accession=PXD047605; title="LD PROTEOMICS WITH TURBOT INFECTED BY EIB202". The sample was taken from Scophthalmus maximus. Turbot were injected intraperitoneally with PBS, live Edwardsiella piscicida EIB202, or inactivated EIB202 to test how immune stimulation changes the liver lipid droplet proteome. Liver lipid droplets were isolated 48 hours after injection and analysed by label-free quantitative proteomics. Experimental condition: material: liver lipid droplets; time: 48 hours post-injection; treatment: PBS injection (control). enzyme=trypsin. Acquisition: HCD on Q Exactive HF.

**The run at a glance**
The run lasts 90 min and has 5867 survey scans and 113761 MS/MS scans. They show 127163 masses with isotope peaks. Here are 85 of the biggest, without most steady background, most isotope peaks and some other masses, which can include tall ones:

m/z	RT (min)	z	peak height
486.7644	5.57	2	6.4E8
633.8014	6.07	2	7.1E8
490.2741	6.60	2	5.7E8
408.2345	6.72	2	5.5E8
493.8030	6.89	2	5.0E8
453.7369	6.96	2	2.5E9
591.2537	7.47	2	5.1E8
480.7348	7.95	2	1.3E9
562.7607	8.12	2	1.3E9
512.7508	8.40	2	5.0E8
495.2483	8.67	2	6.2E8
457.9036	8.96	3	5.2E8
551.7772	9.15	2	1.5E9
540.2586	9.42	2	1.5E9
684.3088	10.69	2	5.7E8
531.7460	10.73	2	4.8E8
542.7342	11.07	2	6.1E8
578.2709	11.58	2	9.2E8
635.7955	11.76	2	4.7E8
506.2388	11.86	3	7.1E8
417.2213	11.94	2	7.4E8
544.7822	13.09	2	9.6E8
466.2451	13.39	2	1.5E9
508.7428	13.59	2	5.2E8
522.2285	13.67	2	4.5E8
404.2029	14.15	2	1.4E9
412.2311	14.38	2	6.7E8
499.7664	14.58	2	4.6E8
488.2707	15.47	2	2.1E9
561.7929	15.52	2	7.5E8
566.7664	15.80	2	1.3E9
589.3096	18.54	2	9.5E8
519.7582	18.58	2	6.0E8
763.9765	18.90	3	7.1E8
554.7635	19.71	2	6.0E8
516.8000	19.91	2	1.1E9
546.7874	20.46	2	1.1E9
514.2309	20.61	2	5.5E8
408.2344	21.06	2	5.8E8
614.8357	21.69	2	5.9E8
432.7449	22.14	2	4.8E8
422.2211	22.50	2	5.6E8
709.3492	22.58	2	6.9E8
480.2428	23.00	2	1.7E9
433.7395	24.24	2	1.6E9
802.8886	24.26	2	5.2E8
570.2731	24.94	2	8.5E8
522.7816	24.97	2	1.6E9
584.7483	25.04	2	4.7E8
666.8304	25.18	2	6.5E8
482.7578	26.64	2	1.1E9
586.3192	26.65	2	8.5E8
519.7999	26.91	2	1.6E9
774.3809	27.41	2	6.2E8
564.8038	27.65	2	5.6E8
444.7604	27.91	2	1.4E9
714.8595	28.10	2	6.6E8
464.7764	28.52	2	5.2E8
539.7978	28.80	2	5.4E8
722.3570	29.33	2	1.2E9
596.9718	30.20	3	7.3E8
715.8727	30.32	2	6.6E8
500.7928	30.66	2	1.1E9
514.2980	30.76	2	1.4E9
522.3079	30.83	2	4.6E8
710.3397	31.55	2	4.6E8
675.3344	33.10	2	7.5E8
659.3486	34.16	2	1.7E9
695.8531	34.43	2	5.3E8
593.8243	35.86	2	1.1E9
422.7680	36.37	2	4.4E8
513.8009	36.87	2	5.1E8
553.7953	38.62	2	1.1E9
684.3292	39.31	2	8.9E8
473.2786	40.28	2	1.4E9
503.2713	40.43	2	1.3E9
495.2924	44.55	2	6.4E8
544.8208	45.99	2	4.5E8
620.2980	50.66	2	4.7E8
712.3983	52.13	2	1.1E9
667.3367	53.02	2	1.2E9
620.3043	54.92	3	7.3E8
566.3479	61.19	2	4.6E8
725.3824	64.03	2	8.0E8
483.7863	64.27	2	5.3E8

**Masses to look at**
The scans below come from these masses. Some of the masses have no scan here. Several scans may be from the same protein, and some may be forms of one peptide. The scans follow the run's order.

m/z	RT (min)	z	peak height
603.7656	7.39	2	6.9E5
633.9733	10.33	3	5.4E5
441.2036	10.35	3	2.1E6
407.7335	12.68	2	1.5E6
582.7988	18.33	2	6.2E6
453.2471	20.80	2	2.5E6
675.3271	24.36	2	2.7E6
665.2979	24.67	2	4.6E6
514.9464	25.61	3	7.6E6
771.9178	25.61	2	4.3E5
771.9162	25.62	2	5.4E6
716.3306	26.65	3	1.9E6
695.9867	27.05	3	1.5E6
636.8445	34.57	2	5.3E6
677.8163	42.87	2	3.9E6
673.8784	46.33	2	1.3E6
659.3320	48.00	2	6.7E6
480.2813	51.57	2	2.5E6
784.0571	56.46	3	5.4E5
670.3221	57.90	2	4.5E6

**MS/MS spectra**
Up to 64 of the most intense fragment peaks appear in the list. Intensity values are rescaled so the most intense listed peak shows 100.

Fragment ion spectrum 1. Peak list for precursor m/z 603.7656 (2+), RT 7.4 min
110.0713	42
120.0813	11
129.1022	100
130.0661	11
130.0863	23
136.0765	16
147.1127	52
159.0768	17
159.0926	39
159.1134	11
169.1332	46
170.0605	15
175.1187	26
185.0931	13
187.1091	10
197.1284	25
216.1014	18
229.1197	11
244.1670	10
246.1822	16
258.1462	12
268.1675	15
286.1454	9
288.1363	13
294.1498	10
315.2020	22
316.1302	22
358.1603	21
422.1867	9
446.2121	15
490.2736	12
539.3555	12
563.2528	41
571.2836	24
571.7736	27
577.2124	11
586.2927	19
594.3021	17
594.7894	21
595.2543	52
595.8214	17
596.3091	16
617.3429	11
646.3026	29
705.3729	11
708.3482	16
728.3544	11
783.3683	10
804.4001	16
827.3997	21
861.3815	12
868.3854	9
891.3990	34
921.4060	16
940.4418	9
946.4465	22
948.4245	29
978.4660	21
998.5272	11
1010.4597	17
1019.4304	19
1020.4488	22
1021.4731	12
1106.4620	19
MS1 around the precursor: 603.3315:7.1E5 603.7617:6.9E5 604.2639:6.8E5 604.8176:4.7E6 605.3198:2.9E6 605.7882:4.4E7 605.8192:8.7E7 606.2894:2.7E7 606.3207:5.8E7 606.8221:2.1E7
Shortlist:
1. WEYM(+15.99)HEPAK: 95%
Fragment annotation: [(129.1022, "y1-H2O"), (595.2543, "parent-NH3^2+"), (147.1127, "y1"), (110.0713, "immonium H"), (159.0926, "immonium W"), (891.3990, "y7"), (130.0863, "y1-NH3"), (315.2020, "y3"), (316.1302, "b2"), (1020.4488, "y8"), (136.0765, "immonium Y"), (446.2121, "y7^2+"), (288.1363, "a2"), (577.2124, "int(EYM(+15.99)H)")]

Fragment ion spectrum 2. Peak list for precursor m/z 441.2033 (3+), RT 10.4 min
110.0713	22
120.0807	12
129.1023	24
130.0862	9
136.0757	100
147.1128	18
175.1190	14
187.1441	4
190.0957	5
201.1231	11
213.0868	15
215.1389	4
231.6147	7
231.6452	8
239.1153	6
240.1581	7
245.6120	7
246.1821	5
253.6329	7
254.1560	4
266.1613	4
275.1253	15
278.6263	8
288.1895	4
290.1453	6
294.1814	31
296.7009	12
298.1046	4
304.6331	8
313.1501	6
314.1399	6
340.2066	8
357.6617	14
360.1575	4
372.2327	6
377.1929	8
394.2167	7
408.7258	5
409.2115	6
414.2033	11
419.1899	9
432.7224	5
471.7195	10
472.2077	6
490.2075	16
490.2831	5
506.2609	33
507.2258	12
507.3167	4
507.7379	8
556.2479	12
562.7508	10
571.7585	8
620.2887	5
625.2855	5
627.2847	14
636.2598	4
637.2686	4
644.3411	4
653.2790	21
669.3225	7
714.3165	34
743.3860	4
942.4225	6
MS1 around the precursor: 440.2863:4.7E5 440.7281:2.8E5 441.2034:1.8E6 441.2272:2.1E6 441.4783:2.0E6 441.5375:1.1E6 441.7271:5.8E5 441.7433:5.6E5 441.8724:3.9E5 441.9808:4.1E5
Shortlist:
1. HHSQYYPDFK: 99%
Fragment annotation: [(136.0757, "immonium Y"), (506.2609, "y4"), (294.1814, "y2"), (129.1023, "y1-H2O"), (110.0713, "immonium H"), (653.2790, "b5"), (147.1128, "y1"), (213.0868, "int(PD)"), (275.1253, "b2"), (120.0807, "immonium F"), (471.7195, "y7-H2O^2+"), (130.0862, "y1-NH3"), (245.6120, "b4^2+"), (669.3225, "y5"), (253.6329, "y4^2+"), (409.2115, "y3"), (472.2077, "b4-H2O"), (625.2855, "a5"), (360.1575, "int(PDF)")]
Likely co-fragmented peptide: KHQLLEADISAHEDR (4+), giving y1 175.1190, b2 266.1613, y2 290.1453, b3 394.2167, y3 419.1899, y4 556.2479, y5 627.2847, y6 714.3165, y8 942.4225

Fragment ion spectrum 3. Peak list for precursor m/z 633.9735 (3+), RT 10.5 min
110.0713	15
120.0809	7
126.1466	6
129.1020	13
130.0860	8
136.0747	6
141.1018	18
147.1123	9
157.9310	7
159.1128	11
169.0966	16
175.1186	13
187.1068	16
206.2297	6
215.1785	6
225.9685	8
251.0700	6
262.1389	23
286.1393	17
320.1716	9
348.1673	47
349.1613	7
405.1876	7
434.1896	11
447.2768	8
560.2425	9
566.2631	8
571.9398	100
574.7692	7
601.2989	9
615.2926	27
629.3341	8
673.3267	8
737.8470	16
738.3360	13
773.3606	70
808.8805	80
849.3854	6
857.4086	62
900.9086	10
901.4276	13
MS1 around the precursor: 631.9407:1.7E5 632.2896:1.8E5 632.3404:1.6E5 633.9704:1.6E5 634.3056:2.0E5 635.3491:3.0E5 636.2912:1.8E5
Shortlist:
1. VSPAAEDREQEGDIVER: 90%
Fragment annotation: [(571.9398, "y15^3+"), (808.8805, "y14^2+"), (773.3606, "y13^2+"), (857.4086, "y15^2+"), (286.1393, "int(GDI)"), (737.8470, "y12^2+"), (169.0966, "b2-H2O"), (187.1068, "b2"), (175.1186, "y1"), (159.1128, "a2"), (900.9086, "y16^2+"), (673.3267, "y11^2+"), (405.1876, "b8-NH3^2+")]

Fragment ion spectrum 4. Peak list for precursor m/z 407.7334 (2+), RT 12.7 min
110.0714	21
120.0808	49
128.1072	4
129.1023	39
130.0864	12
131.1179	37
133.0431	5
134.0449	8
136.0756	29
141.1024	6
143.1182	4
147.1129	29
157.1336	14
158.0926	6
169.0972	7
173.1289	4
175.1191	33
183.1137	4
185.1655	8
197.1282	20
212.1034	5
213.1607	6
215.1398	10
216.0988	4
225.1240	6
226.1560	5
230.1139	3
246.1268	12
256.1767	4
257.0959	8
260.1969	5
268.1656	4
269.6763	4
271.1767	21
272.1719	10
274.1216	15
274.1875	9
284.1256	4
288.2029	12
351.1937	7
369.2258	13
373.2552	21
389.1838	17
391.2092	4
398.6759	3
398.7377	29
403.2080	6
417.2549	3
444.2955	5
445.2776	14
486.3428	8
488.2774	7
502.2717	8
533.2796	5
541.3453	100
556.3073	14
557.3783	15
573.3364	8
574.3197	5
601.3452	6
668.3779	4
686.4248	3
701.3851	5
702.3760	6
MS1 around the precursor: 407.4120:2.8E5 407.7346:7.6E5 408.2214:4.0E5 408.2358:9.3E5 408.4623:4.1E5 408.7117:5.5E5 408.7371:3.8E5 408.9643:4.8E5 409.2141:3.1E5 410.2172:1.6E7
Shortlist:
1. LC(+57.02)PAVVR: 95%
Fragment annotation: [(541.3453, "y5"), (175.1191, "y1"), (373.2552, "y3"), (271.1767, "y5^2+"), (274.1216, "b2"), (246.1268, "a2"), (274.1875, "y2"), (351.1937, "y6^2+"), (158.0926, "y1-NH3"), (701.3851, "y6"), (133.0431, "immonium C(cam)"), (444.2955, "y4"), (256.1767, "y2-H2O"), (268.1656, "int(PAV)")]

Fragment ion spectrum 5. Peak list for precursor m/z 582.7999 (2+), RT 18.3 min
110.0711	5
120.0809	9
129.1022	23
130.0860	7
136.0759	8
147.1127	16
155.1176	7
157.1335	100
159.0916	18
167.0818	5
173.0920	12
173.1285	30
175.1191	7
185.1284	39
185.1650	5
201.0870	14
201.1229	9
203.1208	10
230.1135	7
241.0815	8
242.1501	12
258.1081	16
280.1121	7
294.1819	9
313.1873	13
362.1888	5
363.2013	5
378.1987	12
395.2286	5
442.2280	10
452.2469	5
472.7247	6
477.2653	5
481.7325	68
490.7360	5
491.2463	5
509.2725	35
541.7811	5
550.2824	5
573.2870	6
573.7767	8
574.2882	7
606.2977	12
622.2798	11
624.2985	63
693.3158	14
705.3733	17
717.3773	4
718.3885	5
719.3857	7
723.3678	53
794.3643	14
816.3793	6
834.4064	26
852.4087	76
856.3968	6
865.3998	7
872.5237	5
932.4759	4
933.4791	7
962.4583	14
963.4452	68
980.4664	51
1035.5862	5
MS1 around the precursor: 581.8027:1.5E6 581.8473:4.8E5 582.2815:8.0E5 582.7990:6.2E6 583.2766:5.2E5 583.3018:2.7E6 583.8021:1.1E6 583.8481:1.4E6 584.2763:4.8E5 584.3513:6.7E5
Shortlist:
1. ALQEVDGGTFK: 99%
Fragment annotation: [(157.1335, "a2"), (852.4087, "y8"), (963.4452, "y9-NH3"), (481.7325, "y9-H2O^2+"), (624.2985, "y6"), (723.3678, "y7"), (980.4664, "y9"), (185.1284, "b2"), (509.2725, "y5"), (834.4064, "y8-H2O"), (129.1022, "y1-H2O"), (147.1127, "y1"), (258.1081, "int(QE)"), (962.4583, "y9-H2O"), (313.1873, "b3"), (378.1987, "y3-NH3"), (242.1501, "int(LQ)"), (442.2280, "b4"), (294.1819, "y2"), (120.0809, "immonium F"), (130.0860, "y1-NH3"), (230.1135, "int(QE-CO)"), (574.2882, "parent-NH3^2+"), (362.1888, "y7^2+"), (395.2286, "y3"), (452.2469, "y4"), (490.7360, "y9^2+")]

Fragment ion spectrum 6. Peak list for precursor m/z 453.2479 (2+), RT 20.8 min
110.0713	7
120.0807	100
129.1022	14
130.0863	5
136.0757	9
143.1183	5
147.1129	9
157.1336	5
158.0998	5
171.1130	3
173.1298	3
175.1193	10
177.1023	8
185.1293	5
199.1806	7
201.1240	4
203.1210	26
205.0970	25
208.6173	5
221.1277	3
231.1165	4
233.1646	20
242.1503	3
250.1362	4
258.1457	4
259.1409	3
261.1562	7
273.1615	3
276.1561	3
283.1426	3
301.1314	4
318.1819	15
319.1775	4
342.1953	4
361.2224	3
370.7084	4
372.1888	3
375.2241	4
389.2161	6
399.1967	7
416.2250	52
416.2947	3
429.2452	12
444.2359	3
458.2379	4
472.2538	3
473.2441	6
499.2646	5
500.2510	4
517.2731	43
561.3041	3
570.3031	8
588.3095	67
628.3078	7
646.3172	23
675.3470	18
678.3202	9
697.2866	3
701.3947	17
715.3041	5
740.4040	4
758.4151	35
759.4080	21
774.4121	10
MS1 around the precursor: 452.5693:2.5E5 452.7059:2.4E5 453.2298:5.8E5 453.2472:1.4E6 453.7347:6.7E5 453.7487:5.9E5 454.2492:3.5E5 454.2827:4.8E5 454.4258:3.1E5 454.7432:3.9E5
Shortlist:
1. FGLATPGSR: 99%
Fragment annotation: [(120.0807, "immonium F"), (588.3095, "y6"), (416.2250, "y4"), (517.2731, "y5"), (758.4151, "y8"), (205.0970, "b2"), (701.3947, "y7"), (318.1819, "b3"), (175.1193, "y1"), (570.3031, "y6-H2O"), (177.1023, "a2"), (399.1967, "y4-NH3"), (389.2161, "b4"), (185.1293, "int(LA)"), (143.1183, "int(GL-CO)"), (208.6173, "y4^2+"), (499.2646, "y5-H2O"), (157.1336, "int(LA-CO)"), (342.1953, "y7-H2O^2+"), (740.4040, "y8-H2O"), (370.7084, "y8-H2O^2+"), (500.2510, "y5-NH3"), (250.1362, "y5-H2O^2+"), (171.1130, "int(GL)"), (361.2224, "a4"), (259.1409, "y5^2+"), (444.2359, "parent-H2O^2+"), (242.1503, "int(GLA)"), (472.2538, "b5-H2O")]

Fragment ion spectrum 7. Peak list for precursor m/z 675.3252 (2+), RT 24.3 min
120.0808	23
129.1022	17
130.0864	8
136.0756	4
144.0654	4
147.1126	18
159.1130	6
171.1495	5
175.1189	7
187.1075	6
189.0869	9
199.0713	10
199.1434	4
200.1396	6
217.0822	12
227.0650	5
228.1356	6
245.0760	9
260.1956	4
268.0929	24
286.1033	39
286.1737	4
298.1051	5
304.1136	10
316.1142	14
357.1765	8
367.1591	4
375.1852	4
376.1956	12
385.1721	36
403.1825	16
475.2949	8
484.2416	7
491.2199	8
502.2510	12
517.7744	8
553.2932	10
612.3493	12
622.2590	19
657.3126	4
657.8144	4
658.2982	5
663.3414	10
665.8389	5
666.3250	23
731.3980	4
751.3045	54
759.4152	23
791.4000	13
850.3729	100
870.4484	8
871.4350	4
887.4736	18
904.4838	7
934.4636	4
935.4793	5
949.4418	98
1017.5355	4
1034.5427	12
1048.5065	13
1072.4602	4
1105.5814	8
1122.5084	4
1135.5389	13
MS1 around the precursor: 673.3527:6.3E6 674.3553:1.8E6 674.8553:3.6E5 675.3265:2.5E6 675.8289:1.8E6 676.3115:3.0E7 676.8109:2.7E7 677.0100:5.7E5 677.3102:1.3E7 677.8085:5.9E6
Shortlist:
1. EDAFQFHNTLK: 99%
Fragment annotation: [(759.4152, "y6"), (666.3250, "parent-H2O^2+"), (120.0808, "immonium F"), (887.4736, "y7"), (147.1126, "y1"), (129.1022, "y1-H2O"), (316.1142, "b3"), (1034.5427, "y8"), (612.3493, "y5"), (217.0822, "a2"), (553.2932, "y9^2+"), (245.0760, "b2"), (1105.5814, "y9"), (870.4484, "y7-NH3"), (130.0864, "y1-NH3"), (517.7744, "y8^2+"), (298.1051, "b3-H2O"), (227.0650, "b2-H2O"), (260.1956, "y2")]
Likely co-fragmented peptide: DTSVVVEMDNSR (2+), giving y1 175.1189, b3 304.1136, y3 376.1956, b4 403.1825, y4 491.2199, b5 502.2510, y5 622.2590, y6 751.3045, y7 850.3729, y8 949.4418, y9 1048.5065, y10 1135.5389

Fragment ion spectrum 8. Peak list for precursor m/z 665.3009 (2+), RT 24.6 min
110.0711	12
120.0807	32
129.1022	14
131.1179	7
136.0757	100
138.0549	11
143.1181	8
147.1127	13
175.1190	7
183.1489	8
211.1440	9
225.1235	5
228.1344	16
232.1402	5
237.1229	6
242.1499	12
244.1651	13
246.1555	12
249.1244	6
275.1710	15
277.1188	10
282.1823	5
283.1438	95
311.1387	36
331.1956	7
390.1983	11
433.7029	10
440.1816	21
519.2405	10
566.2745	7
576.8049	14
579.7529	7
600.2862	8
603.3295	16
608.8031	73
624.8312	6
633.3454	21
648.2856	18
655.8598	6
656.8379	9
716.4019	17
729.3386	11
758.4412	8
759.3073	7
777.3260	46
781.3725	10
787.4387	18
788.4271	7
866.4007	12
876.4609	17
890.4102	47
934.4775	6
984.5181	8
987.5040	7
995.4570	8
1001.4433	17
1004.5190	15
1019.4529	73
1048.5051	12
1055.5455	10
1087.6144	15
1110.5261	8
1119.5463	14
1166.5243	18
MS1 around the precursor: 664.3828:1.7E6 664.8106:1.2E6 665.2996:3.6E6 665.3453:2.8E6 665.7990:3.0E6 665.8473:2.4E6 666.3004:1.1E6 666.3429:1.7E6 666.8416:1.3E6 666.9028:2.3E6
Shortlist:
1. YFEIEEEDGAK: 90%
Fragment annotation: [(136.0757, "immonium Y"), (283.1438, "a2"), (1019.4529, "y9"), (890.4102, "y8"), (777.3260, "y7"), (311.1387, "b2"), (120.0807, "immonium F"), (440.1816, "b3"), (648.2856, "y6"), (1166.5243, "y10"), (1001.4433, "y9-H2O"), (275.1710, "y3"), (129.1022, "y1-H2O"), (147.1127, "y1"), (390.1983, "y4"), (519.2405, "y5"), (277.1188, "int(FE)"), (249.1244, "int(FE-CO)")]

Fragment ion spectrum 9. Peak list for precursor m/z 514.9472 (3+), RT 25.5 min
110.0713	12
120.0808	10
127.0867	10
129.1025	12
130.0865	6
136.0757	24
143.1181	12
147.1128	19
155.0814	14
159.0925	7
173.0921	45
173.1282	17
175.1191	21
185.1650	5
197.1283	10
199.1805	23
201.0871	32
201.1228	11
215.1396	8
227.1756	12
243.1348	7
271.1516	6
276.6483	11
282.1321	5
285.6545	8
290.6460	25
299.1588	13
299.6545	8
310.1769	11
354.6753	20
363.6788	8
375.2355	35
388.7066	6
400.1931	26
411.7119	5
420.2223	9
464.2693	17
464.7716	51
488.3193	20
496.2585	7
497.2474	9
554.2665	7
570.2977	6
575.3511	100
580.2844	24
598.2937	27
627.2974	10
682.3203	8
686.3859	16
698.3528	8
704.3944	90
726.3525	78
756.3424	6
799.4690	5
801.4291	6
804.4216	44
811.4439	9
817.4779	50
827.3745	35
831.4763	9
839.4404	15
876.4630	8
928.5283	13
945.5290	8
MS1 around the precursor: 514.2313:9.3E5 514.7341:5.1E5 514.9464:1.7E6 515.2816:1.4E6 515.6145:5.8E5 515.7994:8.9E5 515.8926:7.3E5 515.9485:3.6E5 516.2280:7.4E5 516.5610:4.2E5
Shortlist:
1. NREPTQLESLSIR: 99%
Fragment annotation: [(575.3511, "y5"), (704.3944, "y6"), (726.3525, "b6"), (817.4779, "y7"), (375.2355, "y3"), (598.2937, "b5"), (400.1931, "b3"), (290.6460, "b5-H2O^2+"), (580.2844, "b5-H2O"), (175.1191, "y1"), (354.6753, "b6-H2O^2+"), (488.3193, "y4"), (173.1282, "int(SL-CO)"), (464.2693, "y8-H2O^2+"), (686.3859, "y6-H2O"), (839.4404, "b7"), (201.1228, "int(SL)"), (420.2223, "b7^2+"), (811.4439, "a7"), (497.2474, "b4"), (363.6788, "b6^2+"), (945.5290, "y8"), (299.6545, "b5^2+"), (215.1396, "int(LE-CO)"), (243.1348, "int(LE)"), (570.2977, "a5"), (271.1516, "b2"), (411.7119, "b7-NH3^2+"), (799.4690, "y7-H2O")]
Likely co-fragmented peptide: AEAEMWYK (2+), giving y1 147.1128, b2 201.0871, y2 310.1769, y3 496.2585, y4 627.2974, y5 756.3424, y6 827.3745

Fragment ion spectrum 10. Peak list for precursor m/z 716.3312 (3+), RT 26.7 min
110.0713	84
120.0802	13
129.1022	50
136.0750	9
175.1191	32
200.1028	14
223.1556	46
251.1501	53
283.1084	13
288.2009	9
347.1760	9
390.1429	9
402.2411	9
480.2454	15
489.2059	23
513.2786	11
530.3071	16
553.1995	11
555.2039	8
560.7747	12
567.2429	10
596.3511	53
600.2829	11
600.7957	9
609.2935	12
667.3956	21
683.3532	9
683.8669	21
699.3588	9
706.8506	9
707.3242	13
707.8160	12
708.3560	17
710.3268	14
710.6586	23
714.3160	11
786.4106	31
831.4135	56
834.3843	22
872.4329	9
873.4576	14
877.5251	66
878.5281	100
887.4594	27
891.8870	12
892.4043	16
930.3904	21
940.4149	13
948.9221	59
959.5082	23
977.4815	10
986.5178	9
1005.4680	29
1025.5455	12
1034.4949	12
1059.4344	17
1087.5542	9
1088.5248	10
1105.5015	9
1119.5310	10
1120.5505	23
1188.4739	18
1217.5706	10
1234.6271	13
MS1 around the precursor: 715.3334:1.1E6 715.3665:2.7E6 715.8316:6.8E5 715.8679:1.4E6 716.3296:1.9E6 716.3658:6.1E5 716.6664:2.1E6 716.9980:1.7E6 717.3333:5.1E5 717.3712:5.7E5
Shortlist:
1. HLNDSFTDEEKDWQQVR: 99%
Fragment annotation: [(110.0713, "immonium H"), (948.9221, "y15^2+"), (831.4135, "y6"), (251.1501, "b2"), (223.1556, "a2"), (175.1191, "y1"), (1005.4680, "y16^2+"), (710.6586, "parent-NH3^3+"), (959.5082, "y7"), (834.3843, "y13^2+"), (930.3904, "b8"), (1188.4739, "b10"), (1059.4344, "b9"), (530.3071, "y4"), (710.3268, "parent-H2O^3+"), (940.4149, "y15-NH3^2+"), (120.0802, "immonium F"), (891.8870, "y14^2+"), (609.2935, "y9^2+"), (714.3160, "b6"), (600.2829, "y9-H2O^2+"), (513.2786, "y4-NH3"), (1217.5706, "y9"), (567.2429, "b5"), (600.7957, "y9-NH3^2+"), (402.2411, "y3"), (347.1760, "b3-H2O"), (699.3588, "y5-NH3")]

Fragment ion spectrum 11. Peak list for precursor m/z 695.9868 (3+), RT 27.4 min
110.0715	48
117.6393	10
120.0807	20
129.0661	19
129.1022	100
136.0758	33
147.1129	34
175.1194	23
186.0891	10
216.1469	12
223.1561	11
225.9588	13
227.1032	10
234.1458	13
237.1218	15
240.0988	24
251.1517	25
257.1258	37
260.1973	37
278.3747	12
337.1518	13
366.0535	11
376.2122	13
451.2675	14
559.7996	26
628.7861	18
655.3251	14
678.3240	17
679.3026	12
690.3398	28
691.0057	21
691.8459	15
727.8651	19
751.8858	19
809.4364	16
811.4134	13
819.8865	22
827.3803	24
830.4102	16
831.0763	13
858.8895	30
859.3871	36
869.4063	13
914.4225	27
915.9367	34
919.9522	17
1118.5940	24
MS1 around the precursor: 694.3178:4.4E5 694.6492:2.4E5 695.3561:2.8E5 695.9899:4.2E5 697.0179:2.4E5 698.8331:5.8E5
Shortlist:
1. AGQIDM(+15.99)VVSDHSPC(+57.02)TPDLK: 90%
Fragment annotation: [(129.1022, "y1-H2O"), (110.0715, "immonium H"), (257.1258, "b3"), (260.1973, "y2"), (859.3871, "y15^2+ iso1"), (147.1129, "y1"), (858.8895, "y15^2+"), (240.0988, "b3-NH3"), (727.8651, "y13^2+"), (129.0661, "b2"), (628.7861, "b12^2+"), (678.3240, "y12^2+"), (830.4102, "b8")]

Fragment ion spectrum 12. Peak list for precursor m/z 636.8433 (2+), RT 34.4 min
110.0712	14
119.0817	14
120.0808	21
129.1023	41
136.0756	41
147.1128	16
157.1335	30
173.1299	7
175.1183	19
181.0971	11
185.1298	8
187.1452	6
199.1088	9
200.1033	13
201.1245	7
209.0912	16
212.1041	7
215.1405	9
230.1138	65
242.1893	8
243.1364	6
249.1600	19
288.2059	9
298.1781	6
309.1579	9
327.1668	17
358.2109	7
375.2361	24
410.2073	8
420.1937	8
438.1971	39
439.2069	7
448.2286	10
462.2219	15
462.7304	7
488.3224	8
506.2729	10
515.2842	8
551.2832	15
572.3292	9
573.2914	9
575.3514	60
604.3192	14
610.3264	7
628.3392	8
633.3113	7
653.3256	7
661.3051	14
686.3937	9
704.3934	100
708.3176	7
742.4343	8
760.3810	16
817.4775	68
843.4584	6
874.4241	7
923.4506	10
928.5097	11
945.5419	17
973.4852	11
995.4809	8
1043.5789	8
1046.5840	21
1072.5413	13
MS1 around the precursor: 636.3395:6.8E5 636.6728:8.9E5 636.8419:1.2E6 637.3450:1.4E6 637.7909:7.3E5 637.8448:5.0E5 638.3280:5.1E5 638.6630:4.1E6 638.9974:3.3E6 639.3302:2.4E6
Compared with scan 9, this peptide measures about 270.15 Da lighter. The peaks in common include scan 9's y1, y3, y4, y5, y6, y7 and y8.
Shortlist:
1. EPTQLESLSIR: 99%
Fragment annotation: [(704.3934, "y6"), (817.4775, "y7"), (230.1138, "int(TQ)"), (575.3514, "y5"), (438.1971, "b4-H2O"), (375.2361, "y3"), (1046.5840, "y9"), (175.1183, "y1"), (945.5419, "y8"), (327.1668, "int(PTQ)"), (209.0912, "b2-H2O"), (551.2832, "b5-H2O"), (928.5097, "y8-NH3"), (686.3937, "y6-H2O"), (572.3292, "y10^2+"), (199.1088, "a2"), (288.2059, "y2"), (215.1405, "int(LE-CO)"), (309.1579, "int(PTQ-H2O)"), (488.3224, "y4"), (515.2842, "y9-NH3^2+"), (628.3392, "parent-NH3^2+"), (201.1245, "int(SL)"), (358.2109, "y3-NH3"), (212.1041, "int(TQ-H2O)"), (173.1299, "int(SL-CO)"), (243.1364, "int(LE)")]

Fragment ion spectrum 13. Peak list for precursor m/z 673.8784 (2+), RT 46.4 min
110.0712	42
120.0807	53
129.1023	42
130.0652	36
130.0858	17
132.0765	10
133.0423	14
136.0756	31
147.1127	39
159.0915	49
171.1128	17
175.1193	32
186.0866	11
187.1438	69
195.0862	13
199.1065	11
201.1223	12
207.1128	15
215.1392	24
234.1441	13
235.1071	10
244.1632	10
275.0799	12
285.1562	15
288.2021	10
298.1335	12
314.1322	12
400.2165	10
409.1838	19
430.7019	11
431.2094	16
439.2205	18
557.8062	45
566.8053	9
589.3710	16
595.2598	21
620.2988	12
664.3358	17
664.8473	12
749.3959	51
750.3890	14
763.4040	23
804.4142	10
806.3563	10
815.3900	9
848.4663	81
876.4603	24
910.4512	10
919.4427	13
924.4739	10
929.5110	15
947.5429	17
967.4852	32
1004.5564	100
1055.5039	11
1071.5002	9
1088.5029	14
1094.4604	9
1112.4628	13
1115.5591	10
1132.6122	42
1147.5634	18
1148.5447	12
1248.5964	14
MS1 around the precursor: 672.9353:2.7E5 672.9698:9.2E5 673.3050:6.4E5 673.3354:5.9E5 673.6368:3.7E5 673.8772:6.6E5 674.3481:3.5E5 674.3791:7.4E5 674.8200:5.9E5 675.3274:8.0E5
Shortlist:
1. TLQGVVC(+57.02)STILR: 99%
Fragment annotation: [(1004.5564, "y9"), (848.4663, "y7"), (187.1438, "a2"), (749.3959, "y6"), (557.8062, "y10-H2O^2+"), (1132.6122, "y10"), (175.1193, "y1"), (215.1392, "b2"), (947.5429, "y8"), (589.3710, "y5"), (929.5110, "y8-H2O"), (285.1562, "int(QGV)"), (133.0423, "immonium C(cam)"), (288.2021, "y2"), (400.2165, "b4"), (566.8053, "y10^2+")]

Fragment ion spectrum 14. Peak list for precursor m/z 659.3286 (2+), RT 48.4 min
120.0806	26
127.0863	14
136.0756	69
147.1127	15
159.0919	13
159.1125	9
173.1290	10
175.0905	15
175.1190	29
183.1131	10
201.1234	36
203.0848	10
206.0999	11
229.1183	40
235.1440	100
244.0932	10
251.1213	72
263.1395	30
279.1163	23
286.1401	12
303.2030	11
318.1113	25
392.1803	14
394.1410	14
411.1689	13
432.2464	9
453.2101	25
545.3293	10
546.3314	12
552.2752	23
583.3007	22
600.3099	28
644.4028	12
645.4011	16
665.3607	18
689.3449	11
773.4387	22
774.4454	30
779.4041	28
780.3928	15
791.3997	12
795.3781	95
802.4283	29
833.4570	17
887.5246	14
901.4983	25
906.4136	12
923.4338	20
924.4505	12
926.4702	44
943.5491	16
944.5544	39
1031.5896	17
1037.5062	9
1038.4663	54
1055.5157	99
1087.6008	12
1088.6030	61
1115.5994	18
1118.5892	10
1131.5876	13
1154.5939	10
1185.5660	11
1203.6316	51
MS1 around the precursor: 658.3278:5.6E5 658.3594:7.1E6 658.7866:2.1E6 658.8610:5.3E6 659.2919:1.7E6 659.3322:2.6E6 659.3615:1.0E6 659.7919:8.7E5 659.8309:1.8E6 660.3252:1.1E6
Shortlist:
1. YVEFNLVYDR: 99%
Fragment annotation: [(235.1440, "a2"), (1055.5157, "y8"), (136.0756, "immonium Y"), (926.4702, "y7"), (263.1395, "b2"), (175.1190, "y1"), (779.4041, "y6"), (120.0806, "immonium F"), (453.2101, "y3"), (552.2752, "y4"), (665.3607, "y5"), (392.1803, "b3"), (1154.5939, "y9"), (1037.5062, "y8-H2O")]
Likely co-fragmented peptide: LDGSGLEVLEGVK (2+), giving y1 147.1127, b2 229.1183, b3 286.1401, y3 303.2030, y4 432.2464, y5 545.3293, y7 773.4387, y9 943.5491, y11 1087.6008

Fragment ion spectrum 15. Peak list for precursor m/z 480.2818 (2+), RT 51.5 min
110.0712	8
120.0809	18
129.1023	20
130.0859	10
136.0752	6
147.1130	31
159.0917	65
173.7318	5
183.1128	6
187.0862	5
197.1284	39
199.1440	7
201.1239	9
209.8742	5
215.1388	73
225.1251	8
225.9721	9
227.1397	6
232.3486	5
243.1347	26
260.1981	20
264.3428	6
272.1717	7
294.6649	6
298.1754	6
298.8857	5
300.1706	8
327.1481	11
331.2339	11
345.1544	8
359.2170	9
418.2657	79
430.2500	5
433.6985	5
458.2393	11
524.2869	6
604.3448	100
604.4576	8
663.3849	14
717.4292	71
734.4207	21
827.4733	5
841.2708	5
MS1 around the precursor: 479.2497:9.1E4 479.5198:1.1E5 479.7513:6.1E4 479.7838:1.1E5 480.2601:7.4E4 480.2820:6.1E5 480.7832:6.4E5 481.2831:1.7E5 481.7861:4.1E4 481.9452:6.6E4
Shortlist:
1. ELLWSALK: 99%
Fragment annotation: [(604.3448, "y5"), (418.2657, "y4"), (215.1388, "a2"), (717.4292, "y6"), (159.0917, "immonium W"), (147.1130, "y1"), (243.1347, "b2"), (129.1023, "y1-H2O"), (260.1981, "y2"), (331.2339, "y3"), (458.2393, "int(LWSA)"), (130.0859, "y1-NH3"), (201.1239, "y4-NH3^2+"), (359.2170, "y6^2+"), (300.1706, "int(LW)"), (345.1544, "int(WSA)"), (225.1251, "b2-H2O"), (524.2869, "b4-H2O")]

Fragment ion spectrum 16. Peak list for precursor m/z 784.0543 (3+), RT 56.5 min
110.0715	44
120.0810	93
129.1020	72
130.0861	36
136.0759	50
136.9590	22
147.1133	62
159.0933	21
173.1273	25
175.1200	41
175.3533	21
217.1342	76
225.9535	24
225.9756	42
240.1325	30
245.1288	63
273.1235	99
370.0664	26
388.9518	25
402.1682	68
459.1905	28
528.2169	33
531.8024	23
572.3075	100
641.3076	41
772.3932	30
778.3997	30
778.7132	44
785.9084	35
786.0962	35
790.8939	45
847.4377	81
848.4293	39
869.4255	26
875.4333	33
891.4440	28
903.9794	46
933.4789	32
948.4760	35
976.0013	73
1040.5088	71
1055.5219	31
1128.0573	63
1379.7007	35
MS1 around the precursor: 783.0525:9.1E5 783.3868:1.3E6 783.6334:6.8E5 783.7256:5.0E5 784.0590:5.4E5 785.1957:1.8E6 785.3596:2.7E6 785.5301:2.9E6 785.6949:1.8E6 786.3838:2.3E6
Shortlist: unassigned

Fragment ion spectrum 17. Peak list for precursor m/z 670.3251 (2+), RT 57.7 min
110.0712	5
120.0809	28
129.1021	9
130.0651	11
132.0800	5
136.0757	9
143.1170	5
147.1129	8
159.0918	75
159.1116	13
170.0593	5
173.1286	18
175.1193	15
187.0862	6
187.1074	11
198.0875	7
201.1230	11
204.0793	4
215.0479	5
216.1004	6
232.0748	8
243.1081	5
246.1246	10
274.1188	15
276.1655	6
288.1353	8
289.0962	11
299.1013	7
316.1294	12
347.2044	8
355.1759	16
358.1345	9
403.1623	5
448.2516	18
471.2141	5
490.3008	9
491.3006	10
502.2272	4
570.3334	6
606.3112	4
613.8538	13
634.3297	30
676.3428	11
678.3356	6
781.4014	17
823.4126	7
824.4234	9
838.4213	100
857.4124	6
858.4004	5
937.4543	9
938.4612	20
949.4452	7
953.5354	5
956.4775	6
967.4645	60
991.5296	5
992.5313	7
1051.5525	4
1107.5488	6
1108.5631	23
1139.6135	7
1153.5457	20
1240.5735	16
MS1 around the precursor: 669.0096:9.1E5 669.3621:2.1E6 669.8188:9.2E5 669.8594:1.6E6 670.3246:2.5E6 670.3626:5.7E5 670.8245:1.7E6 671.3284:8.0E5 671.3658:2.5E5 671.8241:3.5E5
Shortlist:
1. VSWEGFWTATR: 99%
Fragment annotation: [(838.4213, "y7"), (159.0918, "immonium W"), (967.4645, "y8"), (634.3297, "y5"), (120.0809, "immonium F"), (1153.5457, "y9"), (448.2516, "y4"), (781.4014, "y6"), (1240.5735, "y10"), (355.1759, "b3-H2O"), (274.1188, "int(SW)"), (175.1193, "y1"), (159.1116, "a2"), (316.1294, "int(WE)"), (187.1074, "b2"), (246.1246, "int(SW-CO)"), (347.2044, "y3"), (288.1353, "int(WT)"), (949.4452, "y8-H2O"), (276.1655, "y2"), (403.1623, "int(SWE)"), (502.2272, "b4")]

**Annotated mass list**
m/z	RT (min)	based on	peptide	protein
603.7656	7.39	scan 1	WEYM(+15.99)HEPAK	cpox
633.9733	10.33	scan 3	VSPAAEDREQEGDIVER	cpox
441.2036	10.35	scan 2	HHSQYYPDFK	cpox
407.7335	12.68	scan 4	LC(+57.02)PAVVR	allantoinase (A0A8D2ZK11)
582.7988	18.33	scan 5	ALQEVDGGTFK	cpox
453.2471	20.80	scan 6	FGLATPGSR	cpox
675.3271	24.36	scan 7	EDAFQFHNTLK	cpox
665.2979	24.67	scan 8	YFEIEEEDGAK	cpox
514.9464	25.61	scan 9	NREPTQLESLSIR	Small nuclear ribonucleoprotein Sm D1 (A0A2U9CYV3)
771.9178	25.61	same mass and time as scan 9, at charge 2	NREPTQLESLSIR	Small nuclear ribonucleoprotein Sm D1 (A0A2U9CYV3)
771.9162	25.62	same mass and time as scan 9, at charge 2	NREPTQLESLSIR	Small nuclear ribonucleoprotein Sm D1 (A0A2U9CYV3)
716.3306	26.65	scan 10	HLNDSFTDEEKDWQQVR	cpox
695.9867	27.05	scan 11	AGQIDM(+15.99)VVSDHSPC(+57.02)TPDLK	allantoinase (A0A8D2ZK11)
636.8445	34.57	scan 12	EPTQLESLSIR	Small nuclear ribonucleoprotein Sm D1 (A0A2U9CYV3)
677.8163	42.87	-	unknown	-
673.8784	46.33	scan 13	TLQGVVC(+57.02)STILR	allantoinase (A0A8D2ZK11)
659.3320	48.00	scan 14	YVEFNLVYDR	cpox
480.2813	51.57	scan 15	ELLWSALK	allantoinase (A0A8D2ZK11)
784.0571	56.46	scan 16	unknown	-
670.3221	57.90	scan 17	VSWEGFWTATR	allantoinase (A0A8D2ZK11)

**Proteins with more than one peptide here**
- Scans 1, 2, 3, 5, 6, 7, 8, 10 and 14: 9 peptides of Oxygen-dependent coproporphyrinogen-III oxidase, mitochondrial (cpox, A0A8D2ZP94). These scans cover residues 109-125, 165-175, 261-271, 289-299, 305-314, 370-386, 390-399, 403-411 and 425-433 of its 451 residues.
- Scans 4, 11, 13, 15 and 17: 5 peptides of allantoinase (A0A8D2ZK11). These scans cover residues 21-27, 69-79, 291-317 and 418-429 of its 463 residues.
- Scans 9 and 12: 2 peptides of Small nuclear ribonucleoprotein Sm D1 (SMAX5B_015579, A0A2U9CYV3). These scans cover residues 49-61 of its 279 residues.